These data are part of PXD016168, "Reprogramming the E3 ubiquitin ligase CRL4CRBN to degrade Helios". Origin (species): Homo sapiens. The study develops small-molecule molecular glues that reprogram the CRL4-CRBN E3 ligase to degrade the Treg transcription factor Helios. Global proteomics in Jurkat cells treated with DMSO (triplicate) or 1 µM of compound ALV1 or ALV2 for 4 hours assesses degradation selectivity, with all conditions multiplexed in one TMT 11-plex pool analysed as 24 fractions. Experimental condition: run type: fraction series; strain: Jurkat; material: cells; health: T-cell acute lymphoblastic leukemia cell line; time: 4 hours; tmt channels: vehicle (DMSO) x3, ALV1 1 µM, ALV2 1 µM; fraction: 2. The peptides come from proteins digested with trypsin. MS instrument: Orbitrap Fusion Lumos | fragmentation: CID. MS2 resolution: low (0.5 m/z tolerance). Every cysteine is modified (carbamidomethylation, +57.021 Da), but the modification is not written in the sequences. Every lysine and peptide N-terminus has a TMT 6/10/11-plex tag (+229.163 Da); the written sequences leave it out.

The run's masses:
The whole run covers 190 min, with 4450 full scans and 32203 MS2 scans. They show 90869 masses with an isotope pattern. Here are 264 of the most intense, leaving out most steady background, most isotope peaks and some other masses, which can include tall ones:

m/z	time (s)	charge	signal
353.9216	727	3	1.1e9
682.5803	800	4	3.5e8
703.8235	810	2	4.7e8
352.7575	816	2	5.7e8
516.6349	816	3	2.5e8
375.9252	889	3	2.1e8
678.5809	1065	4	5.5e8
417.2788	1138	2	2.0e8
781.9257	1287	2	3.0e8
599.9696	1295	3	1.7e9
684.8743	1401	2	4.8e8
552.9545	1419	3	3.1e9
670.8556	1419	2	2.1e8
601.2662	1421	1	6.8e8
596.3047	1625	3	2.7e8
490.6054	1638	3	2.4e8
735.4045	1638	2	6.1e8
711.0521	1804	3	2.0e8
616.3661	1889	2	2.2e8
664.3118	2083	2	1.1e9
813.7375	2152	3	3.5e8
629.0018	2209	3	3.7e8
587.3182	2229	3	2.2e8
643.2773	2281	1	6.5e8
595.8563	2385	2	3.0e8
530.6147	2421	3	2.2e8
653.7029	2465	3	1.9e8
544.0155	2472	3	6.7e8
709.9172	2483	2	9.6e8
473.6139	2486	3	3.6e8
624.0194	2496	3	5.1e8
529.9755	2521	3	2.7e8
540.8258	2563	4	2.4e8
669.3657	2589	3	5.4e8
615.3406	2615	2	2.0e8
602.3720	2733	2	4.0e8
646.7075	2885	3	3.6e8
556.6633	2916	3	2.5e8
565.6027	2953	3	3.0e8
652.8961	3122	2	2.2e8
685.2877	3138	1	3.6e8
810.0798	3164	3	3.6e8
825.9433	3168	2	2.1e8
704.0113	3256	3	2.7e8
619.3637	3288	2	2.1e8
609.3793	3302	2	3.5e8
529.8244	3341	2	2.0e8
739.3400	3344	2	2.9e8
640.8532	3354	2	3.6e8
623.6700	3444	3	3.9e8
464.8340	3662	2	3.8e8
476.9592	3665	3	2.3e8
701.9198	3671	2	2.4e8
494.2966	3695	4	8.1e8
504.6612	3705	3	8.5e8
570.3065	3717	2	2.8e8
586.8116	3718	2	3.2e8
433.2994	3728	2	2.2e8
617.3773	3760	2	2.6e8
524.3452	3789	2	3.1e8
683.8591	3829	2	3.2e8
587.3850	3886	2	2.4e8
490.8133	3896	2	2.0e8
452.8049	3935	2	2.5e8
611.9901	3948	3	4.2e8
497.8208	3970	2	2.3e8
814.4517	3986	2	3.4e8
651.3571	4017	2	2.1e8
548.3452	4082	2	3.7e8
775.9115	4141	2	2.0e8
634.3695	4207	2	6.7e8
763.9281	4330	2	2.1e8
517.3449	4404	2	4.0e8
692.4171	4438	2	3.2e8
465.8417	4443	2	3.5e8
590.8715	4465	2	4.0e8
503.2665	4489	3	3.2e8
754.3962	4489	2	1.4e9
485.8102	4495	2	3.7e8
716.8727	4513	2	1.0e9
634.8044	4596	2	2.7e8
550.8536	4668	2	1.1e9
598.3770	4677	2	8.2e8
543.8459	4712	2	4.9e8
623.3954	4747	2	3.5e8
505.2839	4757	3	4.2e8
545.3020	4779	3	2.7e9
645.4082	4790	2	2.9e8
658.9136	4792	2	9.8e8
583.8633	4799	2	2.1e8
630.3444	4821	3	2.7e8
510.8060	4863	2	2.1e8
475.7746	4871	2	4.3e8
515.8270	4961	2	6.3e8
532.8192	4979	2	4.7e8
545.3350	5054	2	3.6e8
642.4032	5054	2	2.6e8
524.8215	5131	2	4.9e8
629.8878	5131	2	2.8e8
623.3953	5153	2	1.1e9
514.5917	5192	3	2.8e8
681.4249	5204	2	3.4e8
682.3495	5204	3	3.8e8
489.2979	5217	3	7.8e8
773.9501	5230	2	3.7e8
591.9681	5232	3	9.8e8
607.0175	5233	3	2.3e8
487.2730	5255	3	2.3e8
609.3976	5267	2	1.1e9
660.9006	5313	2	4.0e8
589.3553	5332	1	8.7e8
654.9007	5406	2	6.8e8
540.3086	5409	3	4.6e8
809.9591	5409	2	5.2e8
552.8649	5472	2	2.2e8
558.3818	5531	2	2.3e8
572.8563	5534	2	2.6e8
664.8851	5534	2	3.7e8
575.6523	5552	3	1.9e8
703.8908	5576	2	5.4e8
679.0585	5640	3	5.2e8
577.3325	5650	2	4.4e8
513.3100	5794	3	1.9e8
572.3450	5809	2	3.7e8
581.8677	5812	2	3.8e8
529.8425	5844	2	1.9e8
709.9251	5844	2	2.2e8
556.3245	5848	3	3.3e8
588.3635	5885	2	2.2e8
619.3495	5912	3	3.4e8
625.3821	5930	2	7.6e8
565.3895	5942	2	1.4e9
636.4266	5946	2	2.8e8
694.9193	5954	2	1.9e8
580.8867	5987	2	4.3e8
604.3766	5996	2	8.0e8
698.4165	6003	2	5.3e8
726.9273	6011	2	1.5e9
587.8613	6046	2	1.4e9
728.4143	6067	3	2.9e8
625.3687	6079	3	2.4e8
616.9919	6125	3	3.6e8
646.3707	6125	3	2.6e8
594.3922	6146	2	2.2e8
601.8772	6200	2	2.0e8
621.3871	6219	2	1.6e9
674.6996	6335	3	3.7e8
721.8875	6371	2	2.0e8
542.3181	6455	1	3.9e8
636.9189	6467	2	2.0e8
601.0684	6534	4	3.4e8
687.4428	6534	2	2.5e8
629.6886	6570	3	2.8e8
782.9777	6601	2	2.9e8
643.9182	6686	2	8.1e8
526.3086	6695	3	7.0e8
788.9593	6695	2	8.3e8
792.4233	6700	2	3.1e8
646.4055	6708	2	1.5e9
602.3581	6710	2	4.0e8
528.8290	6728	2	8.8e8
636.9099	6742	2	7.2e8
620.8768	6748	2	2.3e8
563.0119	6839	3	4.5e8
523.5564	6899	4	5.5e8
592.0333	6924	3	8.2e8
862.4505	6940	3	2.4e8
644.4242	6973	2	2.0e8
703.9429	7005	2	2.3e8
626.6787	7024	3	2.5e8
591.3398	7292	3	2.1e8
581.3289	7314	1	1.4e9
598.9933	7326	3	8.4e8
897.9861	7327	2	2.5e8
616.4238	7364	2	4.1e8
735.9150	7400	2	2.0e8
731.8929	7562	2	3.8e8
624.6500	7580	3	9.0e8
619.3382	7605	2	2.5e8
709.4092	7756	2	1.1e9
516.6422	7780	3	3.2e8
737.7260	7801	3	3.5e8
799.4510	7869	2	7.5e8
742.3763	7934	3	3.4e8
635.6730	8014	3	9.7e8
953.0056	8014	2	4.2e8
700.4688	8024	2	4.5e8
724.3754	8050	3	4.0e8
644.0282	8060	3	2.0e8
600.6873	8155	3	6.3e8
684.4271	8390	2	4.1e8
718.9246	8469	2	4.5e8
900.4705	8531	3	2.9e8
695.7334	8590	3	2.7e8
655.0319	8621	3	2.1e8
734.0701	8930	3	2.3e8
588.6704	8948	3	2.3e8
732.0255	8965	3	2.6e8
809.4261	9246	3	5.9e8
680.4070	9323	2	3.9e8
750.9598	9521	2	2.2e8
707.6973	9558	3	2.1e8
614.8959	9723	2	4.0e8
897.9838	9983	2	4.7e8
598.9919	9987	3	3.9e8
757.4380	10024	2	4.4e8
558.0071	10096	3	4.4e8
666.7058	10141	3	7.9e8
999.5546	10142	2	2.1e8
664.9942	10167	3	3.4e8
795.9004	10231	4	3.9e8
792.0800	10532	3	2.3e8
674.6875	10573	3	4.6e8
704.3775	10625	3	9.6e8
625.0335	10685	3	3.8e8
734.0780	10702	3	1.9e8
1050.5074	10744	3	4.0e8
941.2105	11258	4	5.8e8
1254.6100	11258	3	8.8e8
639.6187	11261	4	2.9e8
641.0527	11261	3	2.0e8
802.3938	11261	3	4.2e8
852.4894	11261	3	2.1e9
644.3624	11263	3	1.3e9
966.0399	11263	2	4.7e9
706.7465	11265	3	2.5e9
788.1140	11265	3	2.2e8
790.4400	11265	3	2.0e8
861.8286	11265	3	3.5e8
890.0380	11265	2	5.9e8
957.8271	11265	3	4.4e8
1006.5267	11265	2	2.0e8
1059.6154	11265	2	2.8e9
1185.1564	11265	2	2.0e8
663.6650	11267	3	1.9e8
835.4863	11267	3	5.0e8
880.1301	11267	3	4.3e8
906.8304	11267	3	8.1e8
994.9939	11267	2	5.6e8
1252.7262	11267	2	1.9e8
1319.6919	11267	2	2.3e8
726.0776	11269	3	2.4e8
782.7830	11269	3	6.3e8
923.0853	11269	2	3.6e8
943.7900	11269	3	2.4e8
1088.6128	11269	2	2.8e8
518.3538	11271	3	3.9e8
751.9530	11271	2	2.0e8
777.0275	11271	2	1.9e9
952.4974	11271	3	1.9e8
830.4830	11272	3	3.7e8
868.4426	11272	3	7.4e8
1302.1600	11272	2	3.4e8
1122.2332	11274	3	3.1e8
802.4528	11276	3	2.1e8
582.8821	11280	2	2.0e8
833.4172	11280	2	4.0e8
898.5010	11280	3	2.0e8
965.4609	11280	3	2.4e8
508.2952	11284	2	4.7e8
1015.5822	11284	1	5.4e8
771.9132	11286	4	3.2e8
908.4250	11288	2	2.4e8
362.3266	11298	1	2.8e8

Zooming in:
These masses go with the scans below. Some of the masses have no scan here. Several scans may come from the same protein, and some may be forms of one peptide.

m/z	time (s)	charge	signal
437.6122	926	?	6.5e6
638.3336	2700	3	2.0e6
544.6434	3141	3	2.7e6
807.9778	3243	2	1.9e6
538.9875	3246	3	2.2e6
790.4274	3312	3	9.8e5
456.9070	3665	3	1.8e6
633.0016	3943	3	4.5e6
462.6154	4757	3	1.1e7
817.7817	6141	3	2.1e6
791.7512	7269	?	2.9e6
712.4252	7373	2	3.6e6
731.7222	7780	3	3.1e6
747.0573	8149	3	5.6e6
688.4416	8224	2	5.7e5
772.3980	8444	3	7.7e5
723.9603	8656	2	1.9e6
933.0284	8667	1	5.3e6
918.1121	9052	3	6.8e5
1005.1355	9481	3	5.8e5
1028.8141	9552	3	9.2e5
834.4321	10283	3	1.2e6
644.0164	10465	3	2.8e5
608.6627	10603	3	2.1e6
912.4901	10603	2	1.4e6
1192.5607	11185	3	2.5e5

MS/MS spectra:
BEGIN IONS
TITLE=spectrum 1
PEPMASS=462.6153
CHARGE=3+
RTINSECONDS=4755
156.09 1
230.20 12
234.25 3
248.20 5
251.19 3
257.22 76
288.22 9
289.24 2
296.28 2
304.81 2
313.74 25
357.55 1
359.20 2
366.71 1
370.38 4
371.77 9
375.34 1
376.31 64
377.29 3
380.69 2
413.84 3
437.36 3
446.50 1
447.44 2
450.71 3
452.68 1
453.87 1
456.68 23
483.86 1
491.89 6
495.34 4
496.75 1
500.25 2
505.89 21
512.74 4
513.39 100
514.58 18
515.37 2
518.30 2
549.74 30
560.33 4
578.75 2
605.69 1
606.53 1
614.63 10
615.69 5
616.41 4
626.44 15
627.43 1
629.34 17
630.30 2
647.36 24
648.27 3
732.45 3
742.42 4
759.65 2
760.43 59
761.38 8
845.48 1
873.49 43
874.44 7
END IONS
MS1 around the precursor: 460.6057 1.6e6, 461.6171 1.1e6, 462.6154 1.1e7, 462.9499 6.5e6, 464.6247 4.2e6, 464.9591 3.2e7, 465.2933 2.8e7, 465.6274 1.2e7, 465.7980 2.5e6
Assignment: SGWSLLHK
Confidence in the match: 99%
Close rivals: n/a
From: Rabankyrin-5 (ANKFY1, Q9P2R3)
Fragment ions: y2 = 513.39; y2(2+) = 257.22; y1 = 376.31; b5 = 760.43; b6 = 873.49; y3(2+) = 313.74; b4 = 647.36; prec-H2O(3+) = 456.68; b7(2+) = 505.89; y2 13C = 514.58; b4-H2O = 629.34; y3 = 626.44; b5-H2O(2+) = 371.77; b5 13C = 761.38; b6 13C = 874.44; y4(2+) = 370.38; b5-H2O = 742.42; b3 = 560.33; y2-H2O = 495.34; y5(2+) = 413.84; y1 13C = 377.29; b4 13C = 648.27; b6(2+) = 437.36; b4-H2O 13C = 630.30; y3 13C = 627.43

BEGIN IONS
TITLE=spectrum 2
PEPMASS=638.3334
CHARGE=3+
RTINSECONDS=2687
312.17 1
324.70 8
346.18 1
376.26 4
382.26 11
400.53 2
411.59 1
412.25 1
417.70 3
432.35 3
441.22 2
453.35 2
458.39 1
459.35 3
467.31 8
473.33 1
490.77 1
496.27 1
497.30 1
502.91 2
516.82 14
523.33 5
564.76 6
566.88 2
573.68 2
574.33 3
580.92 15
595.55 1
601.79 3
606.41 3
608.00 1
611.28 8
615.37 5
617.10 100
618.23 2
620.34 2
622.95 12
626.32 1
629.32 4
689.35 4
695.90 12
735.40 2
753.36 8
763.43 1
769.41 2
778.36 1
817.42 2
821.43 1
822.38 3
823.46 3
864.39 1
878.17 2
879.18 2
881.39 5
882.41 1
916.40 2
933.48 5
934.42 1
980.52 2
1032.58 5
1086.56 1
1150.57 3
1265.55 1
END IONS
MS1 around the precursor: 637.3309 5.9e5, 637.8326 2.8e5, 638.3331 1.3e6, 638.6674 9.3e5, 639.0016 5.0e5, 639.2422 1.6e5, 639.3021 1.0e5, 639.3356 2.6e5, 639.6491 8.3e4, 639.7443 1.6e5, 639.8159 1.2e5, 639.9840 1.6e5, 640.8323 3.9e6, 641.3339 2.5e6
Assignment: RFDDAVVQS[Formyl]DM[Oxidation]K
Confidence in the match: 90%
Close rivals: n/a
From: Heat shock cognate 71 kDa protein (HSPA8, P11142)
Fragment ions: b8(2+) = 580.92; b7(2+) = 516.82; b10(2+) = 695.90; b4(2+) = 382.26; b6(2+) = 467.31; y4 = 753.36; b3(2+) = 324.70; y2 = 523.33; y5 = 881.39; b7 = 1032.58; b6 = 933.48; y1 = 376.26; b9-H2O(2+) = 629.32; b5(2+) = 417.70; y8 = 1150.57; b5-NH3 = 817.42; b11(2+) = 769.41; y8-H2O(2+) = 566.88; y6 = 980.52; b6 13C = 934.42; y5 13C = 882.41

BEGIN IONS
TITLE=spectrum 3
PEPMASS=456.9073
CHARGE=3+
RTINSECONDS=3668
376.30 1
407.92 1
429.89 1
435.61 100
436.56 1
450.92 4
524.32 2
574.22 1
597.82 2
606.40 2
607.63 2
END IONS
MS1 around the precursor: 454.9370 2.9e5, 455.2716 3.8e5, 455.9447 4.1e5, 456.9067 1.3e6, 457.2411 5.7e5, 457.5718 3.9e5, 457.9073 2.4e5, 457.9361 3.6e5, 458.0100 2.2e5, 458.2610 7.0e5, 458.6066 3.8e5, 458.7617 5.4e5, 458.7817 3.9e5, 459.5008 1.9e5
Assignment: unassigned

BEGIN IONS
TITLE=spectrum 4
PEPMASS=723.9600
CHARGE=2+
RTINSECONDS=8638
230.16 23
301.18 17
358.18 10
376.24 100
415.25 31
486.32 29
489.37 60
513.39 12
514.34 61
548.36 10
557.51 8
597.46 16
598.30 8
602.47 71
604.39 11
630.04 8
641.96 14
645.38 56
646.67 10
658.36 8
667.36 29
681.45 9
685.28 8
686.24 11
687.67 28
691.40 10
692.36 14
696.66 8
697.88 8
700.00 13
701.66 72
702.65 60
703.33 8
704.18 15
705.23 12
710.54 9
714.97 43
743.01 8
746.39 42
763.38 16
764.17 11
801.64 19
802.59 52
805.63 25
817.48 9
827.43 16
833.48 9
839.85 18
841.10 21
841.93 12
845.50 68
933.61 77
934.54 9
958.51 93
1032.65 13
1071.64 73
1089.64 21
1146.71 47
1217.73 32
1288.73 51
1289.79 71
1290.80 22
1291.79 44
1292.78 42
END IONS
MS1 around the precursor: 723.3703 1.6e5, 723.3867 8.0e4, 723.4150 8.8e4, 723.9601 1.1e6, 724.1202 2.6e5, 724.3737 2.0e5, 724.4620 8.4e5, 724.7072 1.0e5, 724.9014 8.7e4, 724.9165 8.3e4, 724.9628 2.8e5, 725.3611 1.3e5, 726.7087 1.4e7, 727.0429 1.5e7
Assignment: AGGVMTVLIK
Confidence in the match: 99%
Close rivals: n/a
From: Heat shock cognate 71 kDa protein (HSPA8, P11142)
Fragment ions: y1 = 376.24; b8 = 958.51; y6 = 933.61; b9 = 1071.64; y4 = 701.66; y3 = 602.47; b7 = 845.50; b4 = 514.34; y2 = 489.37; b5 = 645.38; y5 = 802.59; y9 = 1146.71; prec-H2O(2+) = 714.97; b6 = 746.39; b3 = 415.25; a4 = 486.32; y8 = 1089.64; b1 = 301.18; b7-H2O = 827.43; y7 = 1032.65; b2 = 358.18; y6 13C = 934.54; a7 = 817.48

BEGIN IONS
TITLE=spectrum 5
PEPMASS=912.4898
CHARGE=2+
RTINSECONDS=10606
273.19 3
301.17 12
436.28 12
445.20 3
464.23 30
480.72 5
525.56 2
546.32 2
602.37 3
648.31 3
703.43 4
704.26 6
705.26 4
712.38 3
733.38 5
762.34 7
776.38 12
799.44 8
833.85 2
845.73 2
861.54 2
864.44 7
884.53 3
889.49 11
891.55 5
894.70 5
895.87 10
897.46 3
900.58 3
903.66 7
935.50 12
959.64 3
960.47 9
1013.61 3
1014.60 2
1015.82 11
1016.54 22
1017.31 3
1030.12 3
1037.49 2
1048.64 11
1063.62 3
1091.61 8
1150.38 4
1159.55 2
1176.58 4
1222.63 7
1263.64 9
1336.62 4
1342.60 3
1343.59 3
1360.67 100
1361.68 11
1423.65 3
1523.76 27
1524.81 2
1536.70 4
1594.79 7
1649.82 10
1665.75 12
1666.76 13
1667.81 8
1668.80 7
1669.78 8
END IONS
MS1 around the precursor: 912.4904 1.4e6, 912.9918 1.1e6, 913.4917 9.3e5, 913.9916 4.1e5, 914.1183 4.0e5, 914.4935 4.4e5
Assignment: AYPSQLAMMNSILR
Confidence in the match: 99%
Close rivals: n/a
From: Fanconi anemia group J protein (BRIP1, Q9BX63)
Fragment ions: y12 = 1360.67; b2 = 464.23; y13 = 1523.76; b1 = 301.17; b5 = 776.38; y8 = 935.50; a2 = 436.28; y9 = 1048.64; y12 13C = 1361.68; b6 = 889.49; b13 = 1649.82; b7 = 960.47; y11 = 1263.64; b8 = 1091.61; b9 = 1222.63; prec-H2O(2+) = 903.66; y13(2+) = 762.34; y7 = 864.44; y6 = 733.38; b12 = 1536.70; b10 = 1336.62; y10 = 1176.58; y12-NH3 = 1343.59; y5 = 602.37; b4 = 648.31; a1 = 273.19; a8 = 1063.62; y12-H2O = 1342.60; b11 = 1423.65; y13 13C = 1524.81; y10-NH3 = 1159.55; a6 = 861.54

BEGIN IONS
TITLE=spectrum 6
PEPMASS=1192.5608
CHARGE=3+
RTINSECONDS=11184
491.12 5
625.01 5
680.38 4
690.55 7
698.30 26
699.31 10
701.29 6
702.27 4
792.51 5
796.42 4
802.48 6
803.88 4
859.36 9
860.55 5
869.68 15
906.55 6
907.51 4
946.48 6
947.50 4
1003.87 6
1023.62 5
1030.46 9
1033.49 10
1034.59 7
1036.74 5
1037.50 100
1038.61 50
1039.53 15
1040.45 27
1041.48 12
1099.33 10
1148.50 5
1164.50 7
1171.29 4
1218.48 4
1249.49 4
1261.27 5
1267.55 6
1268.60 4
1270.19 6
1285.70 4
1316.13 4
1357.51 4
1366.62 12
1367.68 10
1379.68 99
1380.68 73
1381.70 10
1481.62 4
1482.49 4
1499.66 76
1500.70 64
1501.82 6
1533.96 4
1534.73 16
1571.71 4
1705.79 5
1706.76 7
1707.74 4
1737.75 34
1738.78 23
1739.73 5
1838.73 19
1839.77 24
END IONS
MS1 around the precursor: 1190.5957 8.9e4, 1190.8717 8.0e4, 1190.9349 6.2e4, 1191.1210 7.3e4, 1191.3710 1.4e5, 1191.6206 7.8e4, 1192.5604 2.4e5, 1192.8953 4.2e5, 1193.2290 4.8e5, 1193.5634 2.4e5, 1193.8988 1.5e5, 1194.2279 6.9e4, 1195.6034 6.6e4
Assignment: LYQSAGGMPGGMPGGFPGGGAPPSGGASSGPTIEEVD
Confidence in the match: 90%
Close rivals: n/a
From: Heat shock cognate 71 kDa protein (HSPA8, P11142)
Fragment ions: b8 = 1037.50; b12 = 1379.68; y16 = 1499.66; b12 13C = 1380.68; y16 13C = 1500.70; b8 13C = 1038.61; b16 = 1737.75; y21 13C = 1839.77; b16 13C = 1738.78; y21 = 1838.73; b33-H2O(2+) or b33-NH3(2+) = 1534.73; b16(2+) = 869.68; y10 = 1033.49; y8 = 859.36; b21-H2O(2+) or b21-NH3(2+) = 1030.46; y10 13C = 1034.59; b7 = 906.55; y7 = 802.48; b5 = 792.51; y4 = 491.12; y8 13C = 860.55; y16-H2O 13C = 1482.49; y13 = 1218.48; y16-H2O = 1481.62; b7 13C = 907.51

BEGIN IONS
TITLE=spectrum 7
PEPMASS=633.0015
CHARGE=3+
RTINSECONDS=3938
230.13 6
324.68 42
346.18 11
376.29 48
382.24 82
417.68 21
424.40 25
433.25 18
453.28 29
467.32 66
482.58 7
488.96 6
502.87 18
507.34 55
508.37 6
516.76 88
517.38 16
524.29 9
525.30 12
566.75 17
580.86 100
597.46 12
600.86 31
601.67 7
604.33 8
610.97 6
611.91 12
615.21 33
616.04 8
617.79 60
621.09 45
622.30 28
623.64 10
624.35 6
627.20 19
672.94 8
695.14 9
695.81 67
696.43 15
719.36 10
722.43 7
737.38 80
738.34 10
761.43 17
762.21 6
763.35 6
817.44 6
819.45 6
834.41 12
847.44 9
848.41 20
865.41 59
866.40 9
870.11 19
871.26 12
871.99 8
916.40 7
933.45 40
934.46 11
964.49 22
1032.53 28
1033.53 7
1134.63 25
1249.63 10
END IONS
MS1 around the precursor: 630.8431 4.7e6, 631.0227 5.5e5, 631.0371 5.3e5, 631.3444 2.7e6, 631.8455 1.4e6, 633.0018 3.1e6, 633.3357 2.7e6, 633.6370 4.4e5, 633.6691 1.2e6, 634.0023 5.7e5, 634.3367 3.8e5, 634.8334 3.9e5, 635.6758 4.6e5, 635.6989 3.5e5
Relative to scan 2, the neutral mass is about 16.00 Da lighter. Recurring here: scan 2's b5(2+), b6, b6(2+), b7, b7(2+), b8(2+), b10(2+) and y1. Moved by the same mass, divided by the ion's charge: scan 2's b11(2+) to 761.43, y2 to 507.34, y4 to 737.38, y5 to 865.41, y6 to 964.49.
Assignment: RFDDAVVQS[Formyl]DMK
Confidence in the match: 90%
Close rivals: n/a
From: Heat shock cognate 71 kDa protein (HSPA8, P11142)
Fragment ions: b8(2+) = 580.86; b7(2+) = 516.76; b4(2+) = 382.24; y4 = 737.38; b10(2+) = 695.81; b6(2+) = 467.32; y5 = 865.41; y2 = 507.34; y1 = 376.29; b3(2+) = 324.68; b6 = 933.45; y3 = 622.30; b7 = 1032.53; y8 = 1134.63; y6 = 964.49; b5(2+) = 417.68; y5-NH3 = 848.41; prec-H2O(3+) = 627.20; y5(2+) = 433.25; b11(2+) = 761.43; b5 = 834.41; b6 13C = 934.46; y9 = 1249.63; y4 13C = 738.34; y4-H2O = 719.36; y5-H2O = 847.44; y5 13C = 866.40; y3-H2O = 604.33; b7 13C = 1033.53; b6-NH3 = 916.40; y6(2+) = 482.58; y2 13C = 508.37; b5-NH3 = 817.44

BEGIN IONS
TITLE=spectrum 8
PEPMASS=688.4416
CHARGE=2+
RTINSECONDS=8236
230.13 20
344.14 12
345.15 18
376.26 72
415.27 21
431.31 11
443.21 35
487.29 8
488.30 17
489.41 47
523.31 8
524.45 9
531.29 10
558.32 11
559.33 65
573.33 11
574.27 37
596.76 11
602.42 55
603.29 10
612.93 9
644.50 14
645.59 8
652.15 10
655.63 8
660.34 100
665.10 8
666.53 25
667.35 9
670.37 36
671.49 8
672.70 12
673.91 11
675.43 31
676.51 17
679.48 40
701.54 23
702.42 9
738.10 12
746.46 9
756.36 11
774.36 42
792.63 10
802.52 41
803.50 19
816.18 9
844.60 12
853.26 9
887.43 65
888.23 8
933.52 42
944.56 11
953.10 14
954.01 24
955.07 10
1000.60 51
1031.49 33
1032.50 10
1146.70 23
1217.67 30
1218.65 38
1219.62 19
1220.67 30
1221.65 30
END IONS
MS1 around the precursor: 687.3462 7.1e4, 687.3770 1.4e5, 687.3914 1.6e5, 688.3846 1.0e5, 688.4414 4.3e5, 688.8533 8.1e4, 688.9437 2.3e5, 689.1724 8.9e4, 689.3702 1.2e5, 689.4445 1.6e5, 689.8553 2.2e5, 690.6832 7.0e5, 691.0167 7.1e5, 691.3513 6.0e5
Compared with scan 4, this peptide measures about 71.04 Da lighter. Recurring here: that scan's y1, y2, y3, y4, y5 and y6. Shifted by that mass: that scan's b3 to 344.14 (b2 here), b4 to 443.21 (b3 here), b5 to 574.27 (b4 here), b6 to 675.43 (b5 here), b7 to 774.36 (b6 here).
Assignment: GGVMTVLIK
Confidence in the match: 99%
Close rivals: n/a
From: Heat shock cognate 71 kDa protein (HSPA8, P11142)
Fragment ions: y1 = 376.26; b7 = 887.43; y3 = 602.42; b8 = 1000.60; y2 = 489.41; y6 = 933.52; b6 = 774.36; y5 = 802.52; prec-H2O(2+) = 679.48; b4 = 574.27; b3 = 443.21; b5 = 675.43; y4 = 701.54; a3 = 415.27; y5 13C = 803.50; b5 13C = 676.51; b2 = 344.14; b6-H2O = 756.36; y3 13C = 603.29; y4 13C = 702.42; a6 = 746.46; b7 13C = 888.23

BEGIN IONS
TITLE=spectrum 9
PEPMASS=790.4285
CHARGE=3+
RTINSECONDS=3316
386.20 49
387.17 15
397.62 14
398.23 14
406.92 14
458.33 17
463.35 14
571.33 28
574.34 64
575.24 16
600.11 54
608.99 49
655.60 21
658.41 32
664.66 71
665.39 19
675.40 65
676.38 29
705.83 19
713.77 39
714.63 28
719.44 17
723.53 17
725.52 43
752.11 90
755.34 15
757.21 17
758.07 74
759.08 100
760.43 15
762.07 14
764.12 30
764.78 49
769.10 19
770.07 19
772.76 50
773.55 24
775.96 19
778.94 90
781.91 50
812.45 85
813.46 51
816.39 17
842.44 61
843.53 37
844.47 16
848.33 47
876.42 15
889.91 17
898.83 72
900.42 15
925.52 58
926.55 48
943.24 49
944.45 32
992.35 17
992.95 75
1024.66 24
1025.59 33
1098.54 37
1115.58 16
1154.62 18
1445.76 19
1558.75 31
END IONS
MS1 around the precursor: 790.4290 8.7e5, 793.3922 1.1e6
Assignment: EVLSTGQGNTEVIHTGTLQR
Confidence in the match: 99%
Close rivals: n/a
From: Zinc finger protein 600 (ZNF600, Q6ZNG1) (or a close relative)
Fragment ions: y7 = 812.45; b15(2+) = 898.83; y6 = 675.40; y5 = 574.34; y8 = 925.52; y7 13C = 813.46; b10(2+) = 608.99; b14(2+) = 848.33; y13(2+) or b12-H2O(2+) = 713.77; b19(2+) or b9-NH3 = 1098.54; b4 = 658.41; y6 13C = 676.38; b3 = 571.33; y9 = 1024.66; b6 = 816.39; b2 = 458.33; b9 = 1115.58; y5 13C = 575.24; y17(2+) = 900.42; y7(2+) = 406.92; y3-H2O = 398.23; y8(2+) = 463.35

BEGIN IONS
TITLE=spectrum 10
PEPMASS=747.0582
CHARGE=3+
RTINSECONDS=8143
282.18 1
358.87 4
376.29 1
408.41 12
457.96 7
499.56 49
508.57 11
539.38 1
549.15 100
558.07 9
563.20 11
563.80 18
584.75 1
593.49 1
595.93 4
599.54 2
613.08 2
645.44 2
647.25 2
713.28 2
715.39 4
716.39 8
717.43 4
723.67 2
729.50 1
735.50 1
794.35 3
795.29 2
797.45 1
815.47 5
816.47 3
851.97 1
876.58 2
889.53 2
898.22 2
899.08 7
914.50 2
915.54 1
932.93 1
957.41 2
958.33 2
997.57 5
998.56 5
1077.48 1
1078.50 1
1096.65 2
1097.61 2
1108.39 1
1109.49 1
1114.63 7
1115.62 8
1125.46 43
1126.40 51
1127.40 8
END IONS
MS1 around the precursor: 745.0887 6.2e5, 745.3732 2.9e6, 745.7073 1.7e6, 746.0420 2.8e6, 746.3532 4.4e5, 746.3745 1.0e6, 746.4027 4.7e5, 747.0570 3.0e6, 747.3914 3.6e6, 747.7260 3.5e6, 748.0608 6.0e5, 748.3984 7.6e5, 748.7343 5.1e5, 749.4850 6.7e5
Assignment: TVTNAVVTVPAYFNDS[Formyl]QR
Confidence in the match: 85%
Close rivals: something unlisted (15%)
From: Heat shock cognate 71 kDa protein (HSPA8, P11142)
Fragment ions: b9-H2O(2+) = 549.15; y9 = 1125.46; b6(2+) = 408.41; y9(2+) = 563.20; b8(2+) = 508.57; b9(2+) = 558.07; b5 = 716.39; b9 = 1114.63; b8-H2O = 997.57; b6 = 815.47; b5 13C = 717.43; b6 13C = 816.47; y6 = 794.35; b12(2+) = 723.67; y5 = 647.25

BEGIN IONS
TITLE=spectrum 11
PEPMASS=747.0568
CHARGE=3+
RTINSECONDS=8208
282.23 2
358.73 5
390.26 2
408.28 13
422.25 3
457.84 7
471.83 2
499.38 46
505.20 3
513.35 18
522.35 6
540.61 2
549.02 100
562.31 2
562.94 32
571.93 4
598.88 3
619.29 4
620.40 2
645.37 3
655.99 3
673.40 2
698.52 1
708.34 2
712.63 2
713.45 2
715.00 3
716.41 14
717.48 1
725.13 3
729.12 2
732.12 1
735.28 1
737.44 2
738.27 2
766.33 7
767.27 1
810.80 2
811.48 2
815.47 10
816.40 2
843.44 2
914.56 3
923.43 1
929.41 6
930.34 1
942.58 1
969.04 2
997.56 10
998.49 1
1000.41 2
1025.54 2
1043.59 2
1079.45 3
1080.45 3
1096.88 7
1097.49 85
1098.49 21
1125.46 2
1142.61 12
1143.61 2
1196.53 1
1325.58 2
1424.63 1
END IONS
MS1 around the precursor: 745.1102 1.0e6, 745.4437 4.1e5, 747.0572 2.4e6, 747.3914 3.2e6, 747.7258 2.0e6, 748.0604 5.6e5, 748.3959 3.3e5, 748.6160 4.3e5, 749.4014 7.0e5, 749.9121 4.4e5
Assignment: no reliable match

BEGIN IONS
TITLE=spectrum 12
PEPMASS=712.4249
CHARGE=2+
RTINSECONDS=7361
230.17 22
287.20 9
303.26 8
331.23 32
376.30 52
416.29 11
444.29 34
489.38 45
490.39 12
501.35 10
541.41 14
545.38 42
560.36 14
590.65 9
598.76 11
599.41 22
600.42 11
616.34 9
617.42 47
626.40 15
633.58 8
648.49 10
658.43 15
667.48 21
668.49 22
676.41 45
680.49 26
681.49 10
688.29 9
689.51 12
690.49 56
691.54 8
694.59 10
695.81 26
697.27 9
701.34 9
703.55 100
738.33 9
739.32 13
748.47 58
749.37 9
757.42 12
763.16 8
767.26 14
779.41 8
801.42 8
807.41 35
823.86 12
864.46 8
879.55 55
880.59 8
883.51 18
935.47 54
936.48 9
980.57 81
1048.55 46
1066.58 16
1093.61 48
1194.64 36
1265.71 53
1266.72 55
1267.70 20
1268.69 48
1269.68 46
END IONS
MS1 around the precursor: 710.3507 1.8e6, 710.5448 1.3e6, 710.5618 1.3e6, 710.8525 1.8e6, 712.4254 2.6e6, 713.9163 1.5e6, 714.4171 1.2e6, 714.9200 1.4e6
Assignment: TLTMMQLK
Confidence in the match: 99%
Close rivals: n/a
From: Exportin-1 (XPO1, O14980)
Fragment ions: prec-H2O(2+) = 703.55; y6 = 980.57; y4 = 748.47; y5 = 879.55; b6 = 935.47; y1 = 376.30; y7 = 1093.61; y3 = 617.42; b7 = 1048.55; b4 = 676.41; y2 = 489.38; b3 = 545.38; b5 = 807.41; b2 = 444.29; b1 = 331.23; y3-H2O = 599.41; b4-H2O = 658.43; y2 13C = 490.39; a2 = 416.29; y4 13C = 749.37; b6 13C = 936.48; a1 = 303.26; a5 = 779.41; y5 13C = 880.59

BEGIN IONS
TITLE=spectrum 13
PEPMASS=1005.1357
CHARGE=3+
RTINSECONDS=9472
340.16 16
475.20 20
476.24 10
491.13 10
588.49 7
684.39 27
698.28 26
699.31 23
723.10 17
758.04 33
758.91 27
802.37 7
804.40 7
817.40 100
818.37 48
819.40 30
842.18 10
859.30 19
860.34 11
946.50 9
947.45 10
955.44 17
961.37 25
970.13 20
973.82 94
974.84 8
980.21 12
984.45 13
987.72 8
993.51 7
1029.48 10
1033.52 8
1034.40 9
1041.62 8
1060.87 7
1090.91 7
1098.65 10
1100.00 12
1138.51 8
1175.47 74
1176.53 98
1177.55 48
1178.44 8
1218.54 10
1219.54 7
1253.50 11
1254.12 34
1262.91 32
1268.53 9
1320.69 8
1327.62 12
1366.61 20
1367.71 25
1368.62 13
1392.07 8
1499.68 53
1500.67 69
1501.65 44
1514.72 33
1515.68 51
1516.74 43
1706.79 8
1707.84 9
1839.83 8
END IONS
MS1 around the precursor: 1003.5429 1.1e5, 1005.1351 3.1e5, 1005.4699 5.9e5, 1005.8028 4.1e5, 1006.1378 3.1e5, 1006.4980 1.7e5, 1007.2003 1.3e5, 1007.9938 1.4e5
Against scan 6, the neutral mass is about 562.28 Da lighter. Shared peaks include that scan's y4, y7, y8, y10, y13 and y16. Moved by the same mass, divided by the ion's charge: scan 6's b8 to 475.20 (b3 here), b12 to 817.40 (b7 here), b16 to 1175.47 (b11 here), b16(2+) to 588.49 (b11(2+) here).
Assignment: GGMPGGMPGGFPGGGAPPSGGASSGPTIEEVD
Confidence in the match: 90%
Close rivals: n/a
From: Heat shock cognate 71 kDa protein (HSPA8, P11142)
Fragment ions: b7 = 817.40; b11 = 1175.47; y16 = 1499.68; b7 13C = 818.37; b16(2+) = 758.04; b16 = 1514.72; b3 = 475.20; y8 = 859.30; b21(2+) = 955.44; y8 13C = 860.34; y13 = 1218.54; y4 = 491.13; y9 = 946.50; b23(2+) = 1034.40; y24-H2O(2+) = 1041.62; y10 = 1033.52; b11(2+) = 588.49; y7 = 802.37; y13 13C = 1219.54

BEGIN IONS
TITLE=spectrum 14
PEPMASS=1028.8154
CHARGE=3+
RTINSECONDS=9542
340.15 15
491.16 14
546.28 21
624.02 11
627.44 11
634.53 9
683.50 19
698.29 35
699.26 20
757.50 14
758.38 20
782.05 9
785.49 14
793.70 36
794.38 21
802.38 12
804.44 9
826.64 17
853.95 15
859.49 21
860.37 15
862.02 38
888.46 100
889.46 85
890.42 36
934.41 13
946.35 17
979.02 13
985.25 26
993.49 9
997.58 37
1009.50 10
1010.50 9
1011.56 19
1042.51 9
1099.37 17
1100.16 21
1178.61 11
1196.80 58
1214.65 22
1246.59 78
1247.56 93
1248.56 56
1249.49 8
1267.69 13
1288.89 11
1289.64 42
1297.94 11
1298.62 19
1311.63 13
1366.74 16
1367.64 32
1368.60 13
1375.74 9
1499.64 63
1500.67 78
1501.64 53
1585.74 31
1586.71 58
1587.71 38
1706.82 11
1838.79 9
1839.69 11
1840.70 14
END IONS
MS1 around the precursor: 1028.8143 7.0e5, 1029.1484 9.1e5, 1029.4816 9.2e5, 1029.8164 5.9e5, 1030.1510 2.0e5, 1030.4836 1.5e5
Compared with scan 13, this peptide measures about 71.04 Da heavier. The peaks in common include that scan's y4, y7, y8, y9 and y16. Shifted by that mass, divided by the ion's charge: that scan's b3 to 546.28 (b4 here), b7 to 888.46 (b8 here), b11 to 1246.59 (b12 here), b11(2+) to 624.02 (b12(2+) here), b16 to 1585.74 (b17 here).
Assignment: AGGMPGGMPGGFPGGGAPPSGGASSGPTIEEVD
Confidence in the match: 90%
Close rivals: n/a
From: Heat shock cognate 71 kDa protein (HSPA8, P11142)
Fragment ions: b8 = 888.46; b12 = 1246.59; y16 = 1499.64; b17(2+) = 793.70; b17 = 1585.74; y8 = 859.49; b4 = 546.28; y9 = 946.35; b2-H2O = 340.15; b7 = 757.50; y4 = 491.16; b20(2+) = 934.41; y7 = 802.38; b29(2+) = 1297.94; b29-H2O(2+) = 1288.89; y21 13C = 1839.69; b12(2+) = 624.02; b10 = 1042.51; y21 = 1838.79

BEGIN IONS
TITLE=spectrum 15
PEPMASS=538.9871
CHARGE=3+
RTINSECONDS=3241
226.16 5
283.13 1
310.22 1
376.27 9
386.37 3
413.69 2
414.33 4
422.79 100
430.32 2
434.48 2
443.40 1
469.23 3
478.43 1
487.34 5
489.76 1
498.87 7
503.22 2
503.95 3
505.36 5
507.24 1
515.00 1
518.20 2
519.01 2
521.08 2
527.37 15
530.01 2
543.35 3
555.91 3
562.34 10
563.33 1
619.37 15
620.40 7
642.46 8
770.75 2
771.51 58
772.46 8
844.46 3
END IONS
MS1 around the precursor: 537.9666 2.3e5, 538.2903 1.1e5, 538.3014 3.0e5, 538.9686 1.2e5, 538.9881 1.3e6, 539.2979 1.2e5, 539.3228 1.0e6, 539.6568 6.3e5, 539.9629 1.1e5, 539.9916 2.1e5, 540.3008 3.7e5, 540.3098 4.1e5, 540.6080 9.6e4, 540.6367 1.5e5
Assignment: TVIVEPQGGEK
Confidence in the match: 99%
Close rivals: n/a
From: Fanconi anemia group J protein (BRIP1, Q9BX63)
Fragment ions: y6(2+) = 422.79; b5 = 771.51; b8(2+) = 527.37; y4 = 619.37; y3 = 562.34; y1 = 376.27; b5 13C = 772.46; b4 = 642.46; b7(2+) = 498.87; y2 = 505.36; b3 = 543.35; b9(2+) = 555.91; y6 = 844.46; b5(2+) = 386.37; b2 = 430.32; y3 13C = 563.33

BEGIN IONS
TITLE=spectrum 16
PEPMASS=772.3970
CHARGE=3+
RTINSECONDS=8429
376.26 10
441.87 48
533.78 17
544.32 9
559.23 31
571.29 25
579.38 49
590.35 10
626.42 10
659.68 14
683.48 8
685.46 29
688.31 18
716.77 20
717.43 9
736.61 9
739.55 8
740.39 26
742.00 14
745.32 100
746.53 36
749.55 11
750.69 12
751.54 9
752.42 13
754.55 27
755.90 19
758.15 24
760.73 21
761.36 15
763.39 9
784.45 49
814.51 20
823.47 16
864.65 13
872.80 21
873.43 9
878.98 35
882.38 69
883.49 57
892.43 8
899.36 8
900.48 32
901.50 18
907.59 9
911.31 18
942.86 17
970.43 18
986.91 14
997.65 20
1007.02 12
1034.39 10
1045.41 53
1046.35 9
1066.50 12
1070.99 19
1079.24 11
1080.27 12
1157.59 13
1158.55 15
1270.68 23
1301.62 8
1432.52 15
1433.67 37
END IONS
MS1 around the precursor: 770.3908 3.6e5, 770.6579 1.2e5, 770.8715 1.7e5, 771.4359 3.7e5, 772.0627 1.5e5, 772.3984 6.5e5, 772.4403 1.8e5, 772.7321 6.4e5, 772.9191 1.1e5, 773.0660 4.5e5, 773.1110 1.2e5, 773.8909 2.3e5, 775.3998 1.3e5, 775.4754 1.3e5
Assignment: LLDNVVNCLYHGEGAQQR
Confidence in the match: 99%
Close rivals: n/a
From: Exportin-1 (XPO1, O14980)
Fragment ions: y7 = 745.32; y8 = 882.38; y9 = 1045.41; b5 = 784.45; b8(2+) or y10(2+) = 579.38; y8(2+) = 441.87; b10 = 1433.67; b13(2+) = 878.98; y5 = 559.23; b4 = 685.46; b3 = 571.29; b9 = 1270.68; y15(2+) = 872.80; y12(2+) = 716.77; b7 = 997.65; b12(2+) = 814.51; b17(2+) = 1070.99; y6 = 688.31; b15(2+) = 942.86; y10 = 1158.55; y12 = 1432.52; y17(2+) = 986.91; y11(2+) = 659.68; b8 = 1157.59; b16(2+) = 1007.02; y9 13C = 1046.35; b14(2+) = 907.59

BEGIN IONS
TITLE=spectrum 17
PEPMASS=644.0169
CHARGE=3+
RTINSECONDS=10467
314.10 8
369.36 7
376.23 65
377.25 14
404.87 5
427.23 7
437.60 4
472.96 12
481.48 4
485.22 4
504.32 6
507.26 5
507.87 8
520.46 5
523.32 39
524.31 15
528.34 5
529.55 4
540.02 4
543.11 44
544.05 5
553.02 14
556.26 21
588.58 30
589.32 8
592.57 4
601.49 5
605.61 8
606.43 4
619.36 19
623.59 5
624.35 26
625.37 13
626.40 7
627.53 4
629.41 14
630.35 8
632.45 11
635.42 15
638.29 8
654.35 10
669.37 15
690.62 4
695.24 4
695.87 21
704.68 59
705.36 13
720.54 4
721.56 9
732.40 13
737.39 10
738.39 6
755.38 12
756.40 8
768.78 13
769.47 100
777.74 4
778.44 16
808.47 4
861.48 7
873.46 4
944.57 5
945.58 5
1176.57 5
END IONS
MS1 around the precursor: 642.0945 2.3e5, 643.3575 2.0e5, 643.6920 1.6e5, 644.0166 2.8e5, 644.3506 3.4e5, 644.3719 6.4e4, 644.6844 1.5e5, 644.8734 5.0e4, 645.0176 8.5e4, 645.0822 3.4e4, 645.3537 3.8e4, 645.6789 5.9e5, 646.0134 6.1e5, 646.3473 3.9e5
Assignment: QGLTPFACAMTFK
Confidence in the match: 99%
Close rivals: n/a
From: Rabankyrin-5 (ANKFY1, Q9P2R3)
Fragment ions: y1 = 376.23; b11(2+) = 704.68; y2 = 523.32; b9(2+) = 588.58; y3 = 624.35; y2 13C = 524.31; y1 13C = 377.25; b4 = 629.41; b8(2+) = 553.02; y3 13C = 625.37; b12-H2O(2+) = 768.78; y4 = 755.38; b7(2+) = 472.96; y4-H2O = 737.39; prec-H2O(3+) = 638.29; b3 = 528.34; b7 = 944.57; b6 = 873.46; y5-H2O = 808.47

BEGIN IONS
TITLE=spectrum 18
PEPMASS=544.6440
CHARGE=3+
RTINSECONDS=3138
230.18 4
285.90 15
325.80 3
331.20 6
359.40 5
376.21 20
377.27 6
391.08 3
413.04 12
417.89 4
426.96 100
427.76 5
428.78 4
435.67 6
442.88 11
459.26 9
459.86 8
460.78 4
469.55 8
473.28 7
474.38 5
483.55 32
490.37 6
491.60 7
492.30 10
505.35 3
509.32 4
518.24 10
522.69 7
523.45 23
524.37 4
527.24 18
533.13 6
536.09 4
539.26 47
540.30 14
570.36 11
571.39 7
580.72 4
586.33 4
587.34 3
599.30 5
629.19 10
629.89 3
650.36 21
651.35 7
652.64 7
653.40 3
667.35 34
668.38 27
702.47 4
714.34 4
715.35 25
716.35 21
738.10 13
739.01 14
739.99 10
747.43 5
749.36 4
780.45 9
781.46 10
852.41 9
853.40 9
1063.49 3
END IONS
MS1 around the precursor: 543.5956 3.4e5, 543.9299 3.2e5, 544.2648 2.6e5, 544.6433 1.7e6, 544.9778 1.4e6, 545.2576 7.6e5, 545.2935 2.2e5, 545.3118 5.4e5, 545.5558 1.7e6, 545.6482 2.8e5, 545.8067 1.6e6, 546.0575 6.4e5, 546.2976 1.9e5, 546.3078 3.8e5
Assignment: NELEHLQYK
Confidence in the match: 99%
Close rivals: n/a
From: BBSome complex member BBS7 (BBS7, Q8IWZ6)
Fragment ions: b5(2+) = 426.96; y2 = 539.26; y3 = 667.35; b6(2+) = 483.55; b4 = 715.35; y3-NH3 = 650.36; y1 = 376.21; y2 13C = 540.30; b8(2+) = 629.19; b5 = 852.41; y4 = 780.45; y5(2+) = 459.26; b2 = 473.28; y3-NH3 13C = 651.35; y1 13C = 377.27; b3 = 586.33

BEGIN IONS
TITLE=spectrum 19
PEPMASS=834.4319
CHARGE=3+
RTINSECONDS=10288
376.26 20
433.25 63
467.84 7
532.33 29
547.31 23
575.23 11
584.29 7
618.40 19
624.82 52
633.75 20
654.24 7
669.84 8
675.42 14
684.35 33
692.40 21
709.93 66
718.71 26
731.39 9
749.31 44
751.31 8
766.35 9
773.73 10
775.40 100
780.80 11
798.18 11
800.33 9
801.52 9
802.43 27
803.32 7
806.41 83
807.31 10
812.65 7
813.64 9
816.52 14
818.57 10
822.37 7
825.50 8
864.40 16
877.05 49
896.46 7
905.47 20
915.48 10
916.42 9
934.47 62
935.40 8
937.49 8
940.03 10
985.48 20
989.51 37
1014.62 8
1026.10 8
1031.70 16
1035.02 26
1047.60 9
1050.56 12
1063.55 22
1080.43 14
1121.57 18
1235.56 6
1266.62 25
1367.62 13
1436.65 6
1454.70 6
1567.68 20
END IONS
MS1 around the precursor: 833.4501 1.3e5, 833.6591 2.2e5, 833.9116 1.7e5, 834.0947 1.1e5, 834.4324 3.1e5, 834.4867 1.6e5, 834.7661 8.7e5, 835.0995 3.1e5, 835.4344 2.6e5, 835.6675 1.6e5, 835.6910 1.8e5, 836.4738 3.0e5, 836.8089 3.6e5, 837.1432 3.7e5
Assignment: FDQMLSESVTSIQGGCVGK
Confidence in the match: 99%
Close rivals: n/a
From: BBSome complex member BBS7 (BBS7, Q8IWZ6)
Fragment ions: b12-H2O(2+) = 775.40; y6 = 806.41; y2 = 433.25; y7 = 934.47; b9-H2O(2+) = 624.82; b14(2+) = 877.05; y5 = 749.31; b10(2+) = 684.35; y3 = 532.33; b17(2+) = 1035.02; b9 = 1266.62; y4 = 692.40; b15(2+) = 905.47; b9(2+) = 633.75; b12 = 1567.68; b16(2+) = 985.48; y1 = 376.26; y10(2+) = 618.40; b5 = 864.40; b10-H2O(2+) or y4-NH3 = 675.42; b7 = 1080.43; b10 = 1367.62; y6 13C = 807.31; y8 = 1047.60; y5-H2O = 731.39; y7 13C = 935.40; b4 = 751.31; b17-H2O(2+) = 1026.10; b8(2+) = 584.29; y7(2+) = 467.84; b15-H2O(2+) = 896.46; b11 = 1454.70; b11-H2O = 1436.65; y10 = 1235.56

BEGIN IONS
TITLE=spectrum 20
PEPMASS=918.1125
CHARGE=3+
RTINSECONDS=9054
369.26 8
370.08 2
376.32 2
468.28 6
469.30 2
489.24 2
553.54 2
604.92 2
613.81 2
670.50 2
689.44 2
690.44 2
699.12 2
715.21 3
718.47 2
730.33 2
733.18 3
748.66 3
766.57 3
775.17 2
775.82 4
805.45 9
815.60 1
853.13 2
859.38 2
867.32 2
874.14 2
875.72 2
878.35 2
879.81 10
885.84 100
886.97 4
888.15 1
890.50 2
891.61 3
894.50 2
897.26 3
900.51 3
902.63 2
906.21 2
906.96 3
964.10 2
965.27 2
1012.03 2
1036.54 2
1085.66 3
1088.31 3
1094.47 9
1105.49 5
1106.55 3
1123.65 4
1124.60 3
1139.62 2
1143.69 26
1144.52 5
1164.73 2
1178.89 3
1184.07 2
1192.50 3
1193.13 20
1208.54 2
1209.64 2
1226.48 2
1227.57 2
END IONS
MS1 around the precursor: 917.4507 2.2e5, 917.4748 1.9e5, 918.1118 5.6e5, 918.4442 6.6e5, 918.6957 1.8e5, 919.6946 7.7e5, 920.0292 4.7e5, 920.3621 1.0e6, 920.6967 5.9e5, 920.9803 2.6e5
Assignment: unassigned

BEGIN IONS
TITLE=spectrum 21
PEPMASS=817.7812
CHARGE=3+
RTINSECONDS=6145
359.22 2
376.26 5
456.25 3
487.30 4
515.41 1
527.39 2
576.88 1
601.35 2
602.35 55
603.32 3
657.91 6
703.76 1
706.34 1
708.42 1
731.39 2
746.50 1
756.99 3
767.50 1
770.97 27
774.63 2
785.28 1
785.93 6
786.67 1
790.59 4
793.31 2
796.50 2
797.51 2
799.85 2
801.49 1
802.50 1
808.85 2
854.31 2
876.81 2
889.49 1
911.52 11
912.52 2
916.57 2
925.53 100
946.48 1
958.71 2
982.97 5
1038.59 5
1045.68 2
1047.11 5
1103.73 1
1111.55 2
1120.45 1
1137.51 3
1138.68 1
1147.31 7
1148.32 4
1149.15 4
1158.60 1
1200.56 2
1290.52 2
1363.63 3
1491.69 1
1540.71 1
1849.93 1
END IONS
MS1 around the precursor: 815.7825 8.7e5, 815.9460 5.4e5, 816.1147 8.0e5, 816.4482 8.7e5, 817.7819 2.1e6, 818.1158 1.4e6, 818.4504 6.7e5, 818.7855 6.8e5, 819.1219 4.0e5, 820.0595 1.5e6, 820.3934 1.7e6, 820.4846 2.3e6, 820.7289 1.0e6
Assignment: EQPFSQVLRPEPPDPEK
Confidence in the match: 99%
Close rivals: n/a
From: Protein FAM53C (FAM53C, Q9NYF3)
Fragment ions: b14(2+) = 925.53; y3 = 602.35; b11(2+) = 770.97; y6 = 911.52; b9(2+) = 657.91; y1 = 376.26; y15(2+) = 982.97; y16(2+) = 1047.11; y3 13C = 603.32; y6(2+) = 456.25; y8 = 1137.51; y5-H2O = 796.50; b7 = 1045.68; y6 13C = 912.52; b4 = 731.39; b8 = 1158.60; y8 13C = 1138.68; b6 = 946.48; b14 = 1849.93

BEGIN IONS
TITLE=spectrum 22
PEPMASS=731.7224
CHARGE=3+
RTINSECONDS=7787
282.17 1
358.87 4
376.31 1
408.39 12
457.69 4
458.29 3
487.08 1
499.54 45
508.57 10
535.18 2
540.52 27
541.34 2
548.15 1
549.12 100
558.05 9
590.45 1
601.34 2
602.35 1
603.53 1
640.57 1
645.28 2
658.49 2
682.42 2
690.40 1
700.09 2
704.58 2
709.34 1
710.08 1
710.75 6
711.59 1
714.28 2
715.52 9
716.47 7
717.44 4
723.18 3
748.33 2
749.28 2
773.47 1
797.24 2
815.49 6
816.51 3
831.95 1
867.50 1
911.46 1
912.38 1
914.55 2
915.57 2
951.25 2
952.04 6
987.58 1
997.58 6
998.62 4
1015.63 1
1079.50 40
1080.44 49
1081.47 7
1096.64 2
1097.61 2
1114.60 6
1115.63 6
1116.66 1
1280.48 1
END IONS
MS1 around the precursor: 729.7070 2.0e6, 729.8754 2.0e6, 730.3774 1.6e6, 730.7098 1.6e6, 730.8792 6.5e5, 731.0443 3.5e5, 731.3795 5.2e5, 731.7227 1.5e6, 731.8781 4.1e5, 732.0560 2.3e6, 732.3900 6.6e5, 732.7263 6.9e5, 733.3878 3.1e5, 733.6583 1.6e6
Assignment: TVTNAVVTVPAYFND[Dehydrated]SQR
Confidence in the match: 45%
Close rivals: TVTNAVVTVPAYFNDS[Dehydrated]QR (40%); something unlisted (15%)
Too few site-determining ions to place the modification firmly.
From: Heat shock cognate 71 kDa protein (HSPA8, P11142)
Fragment ions (top candidate): b9-H2O(2+) = 549.12; y9 = 1079.50; y9(2+) = 540.52; b6(2+) = 408.39; b8(2+) = 508.57; b9(2+) = 558.05; b5 = 716.47; b9 = 1114.60; b6 = 815.49; b8-H2O = 997.58; b5 13C = 717.44; b6 13C = 816.51; y5 = 601.34; y6 = 748.33; b9-NH3 = 1097.61; y5 13C = 602.35

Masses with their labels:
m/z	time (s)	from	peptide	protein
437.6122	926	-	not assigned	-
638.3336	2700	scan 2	RFDDAVVQS[Formyl]DM[Oxidation]K	HSPA8
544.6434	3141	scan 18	NELEHLQYK	BBS7
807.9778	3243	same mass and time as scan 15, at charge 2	TVIVEPQGGEK	BRIP1
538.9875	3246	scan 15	TVIVEPQGGEK	BRIP1
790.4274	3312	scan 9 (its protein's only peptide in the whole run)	EVLSTGQGNTEVIHTGTLQR	ZNF600 (or a close relative) (rests on one peptide)
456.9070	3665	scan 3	not assigned	-
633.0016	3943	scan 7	RFDDAVVQS[Formyl]DMK	HSPA8
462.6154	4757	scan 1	SGWSLLHK	ANKFY1
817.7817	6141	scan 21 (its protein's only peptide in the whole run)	EQPFSQVLRPEPPDPEK	FAM53C (rests on one peptide)
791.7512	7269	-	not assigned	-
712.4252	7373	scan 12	TLTMMQLK	XPO1
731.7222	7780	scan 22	TVTNAVVTVPAYFND[Dehydrated]SQR (site uncertain)	HSPA8
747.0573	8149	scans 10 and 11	TVTNAVVTVPAYFNDS[Formyl]QR	HSPA8
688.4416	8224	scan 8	GGVMTVLIK	HSPA8
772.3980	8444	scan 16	LLDNVVNCLYHGEGAQQR	XPO1
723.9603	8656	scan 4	AGGVMTVLIK	HSPA8
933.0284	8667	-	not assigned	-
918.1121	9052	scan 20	not assigned	-
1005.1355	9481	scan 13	GGMPGGMPGGFPGGGAPPSGGASSGPTIEEVD	HSPA8
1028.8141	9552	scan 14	AGGMPGGMPGGFPGGGAPPSGGASSGPTIEEVD	HSPA8
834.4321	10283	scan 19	FDQMLSESVTSIQGGCVGK	BBS7
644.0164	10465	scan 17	QGLTPFACAMTFK	ANKFY1
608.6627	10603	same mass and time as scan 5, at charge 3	AYPSQLAMMNSILR	BRIP1
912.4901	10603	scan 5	AYPSQLAMMNSILR	BRIP1
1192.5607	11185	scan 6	LYQSAGGMPGGMPGGFPGGGAPPSGGASSGPTIEEVD	HSPA8

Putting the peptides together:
- Scans 1 and 17: 2 peptides of Rabankyrin-5 (ANKFY1, Q9P2R3). These scans cover residues 288-295 and 836-848 of its 1169 residues.
- Scans 2, 4, 6, 7, 8, 10, 13, 14 and 22: 7 peptides of Heat shock cognate 71 kDa protein (HSPA8, P11142). These scans cover residues 77-88, 138-155, 406-415 and 610-646 of its 646 residues.
- Scans 5 and 15: 2 peptides of Fanconi anemia group J protein (BRIP1, Q9BX63). These scans cover residues 21-34 and 722-732 of its 1249 residues.
- Scans 12 and 16: 2 peptides of Exportin-1 (XPO1, O14980). These scans cover residues 27-44 and 288-295 of its 1071 residues.
- Scans 18 and 19: 2 peptides of BBSome complex member BBS7 (BBS7, Q8IWZ6). These scans cover residues 281-299 and 347-355 of its 715 residues.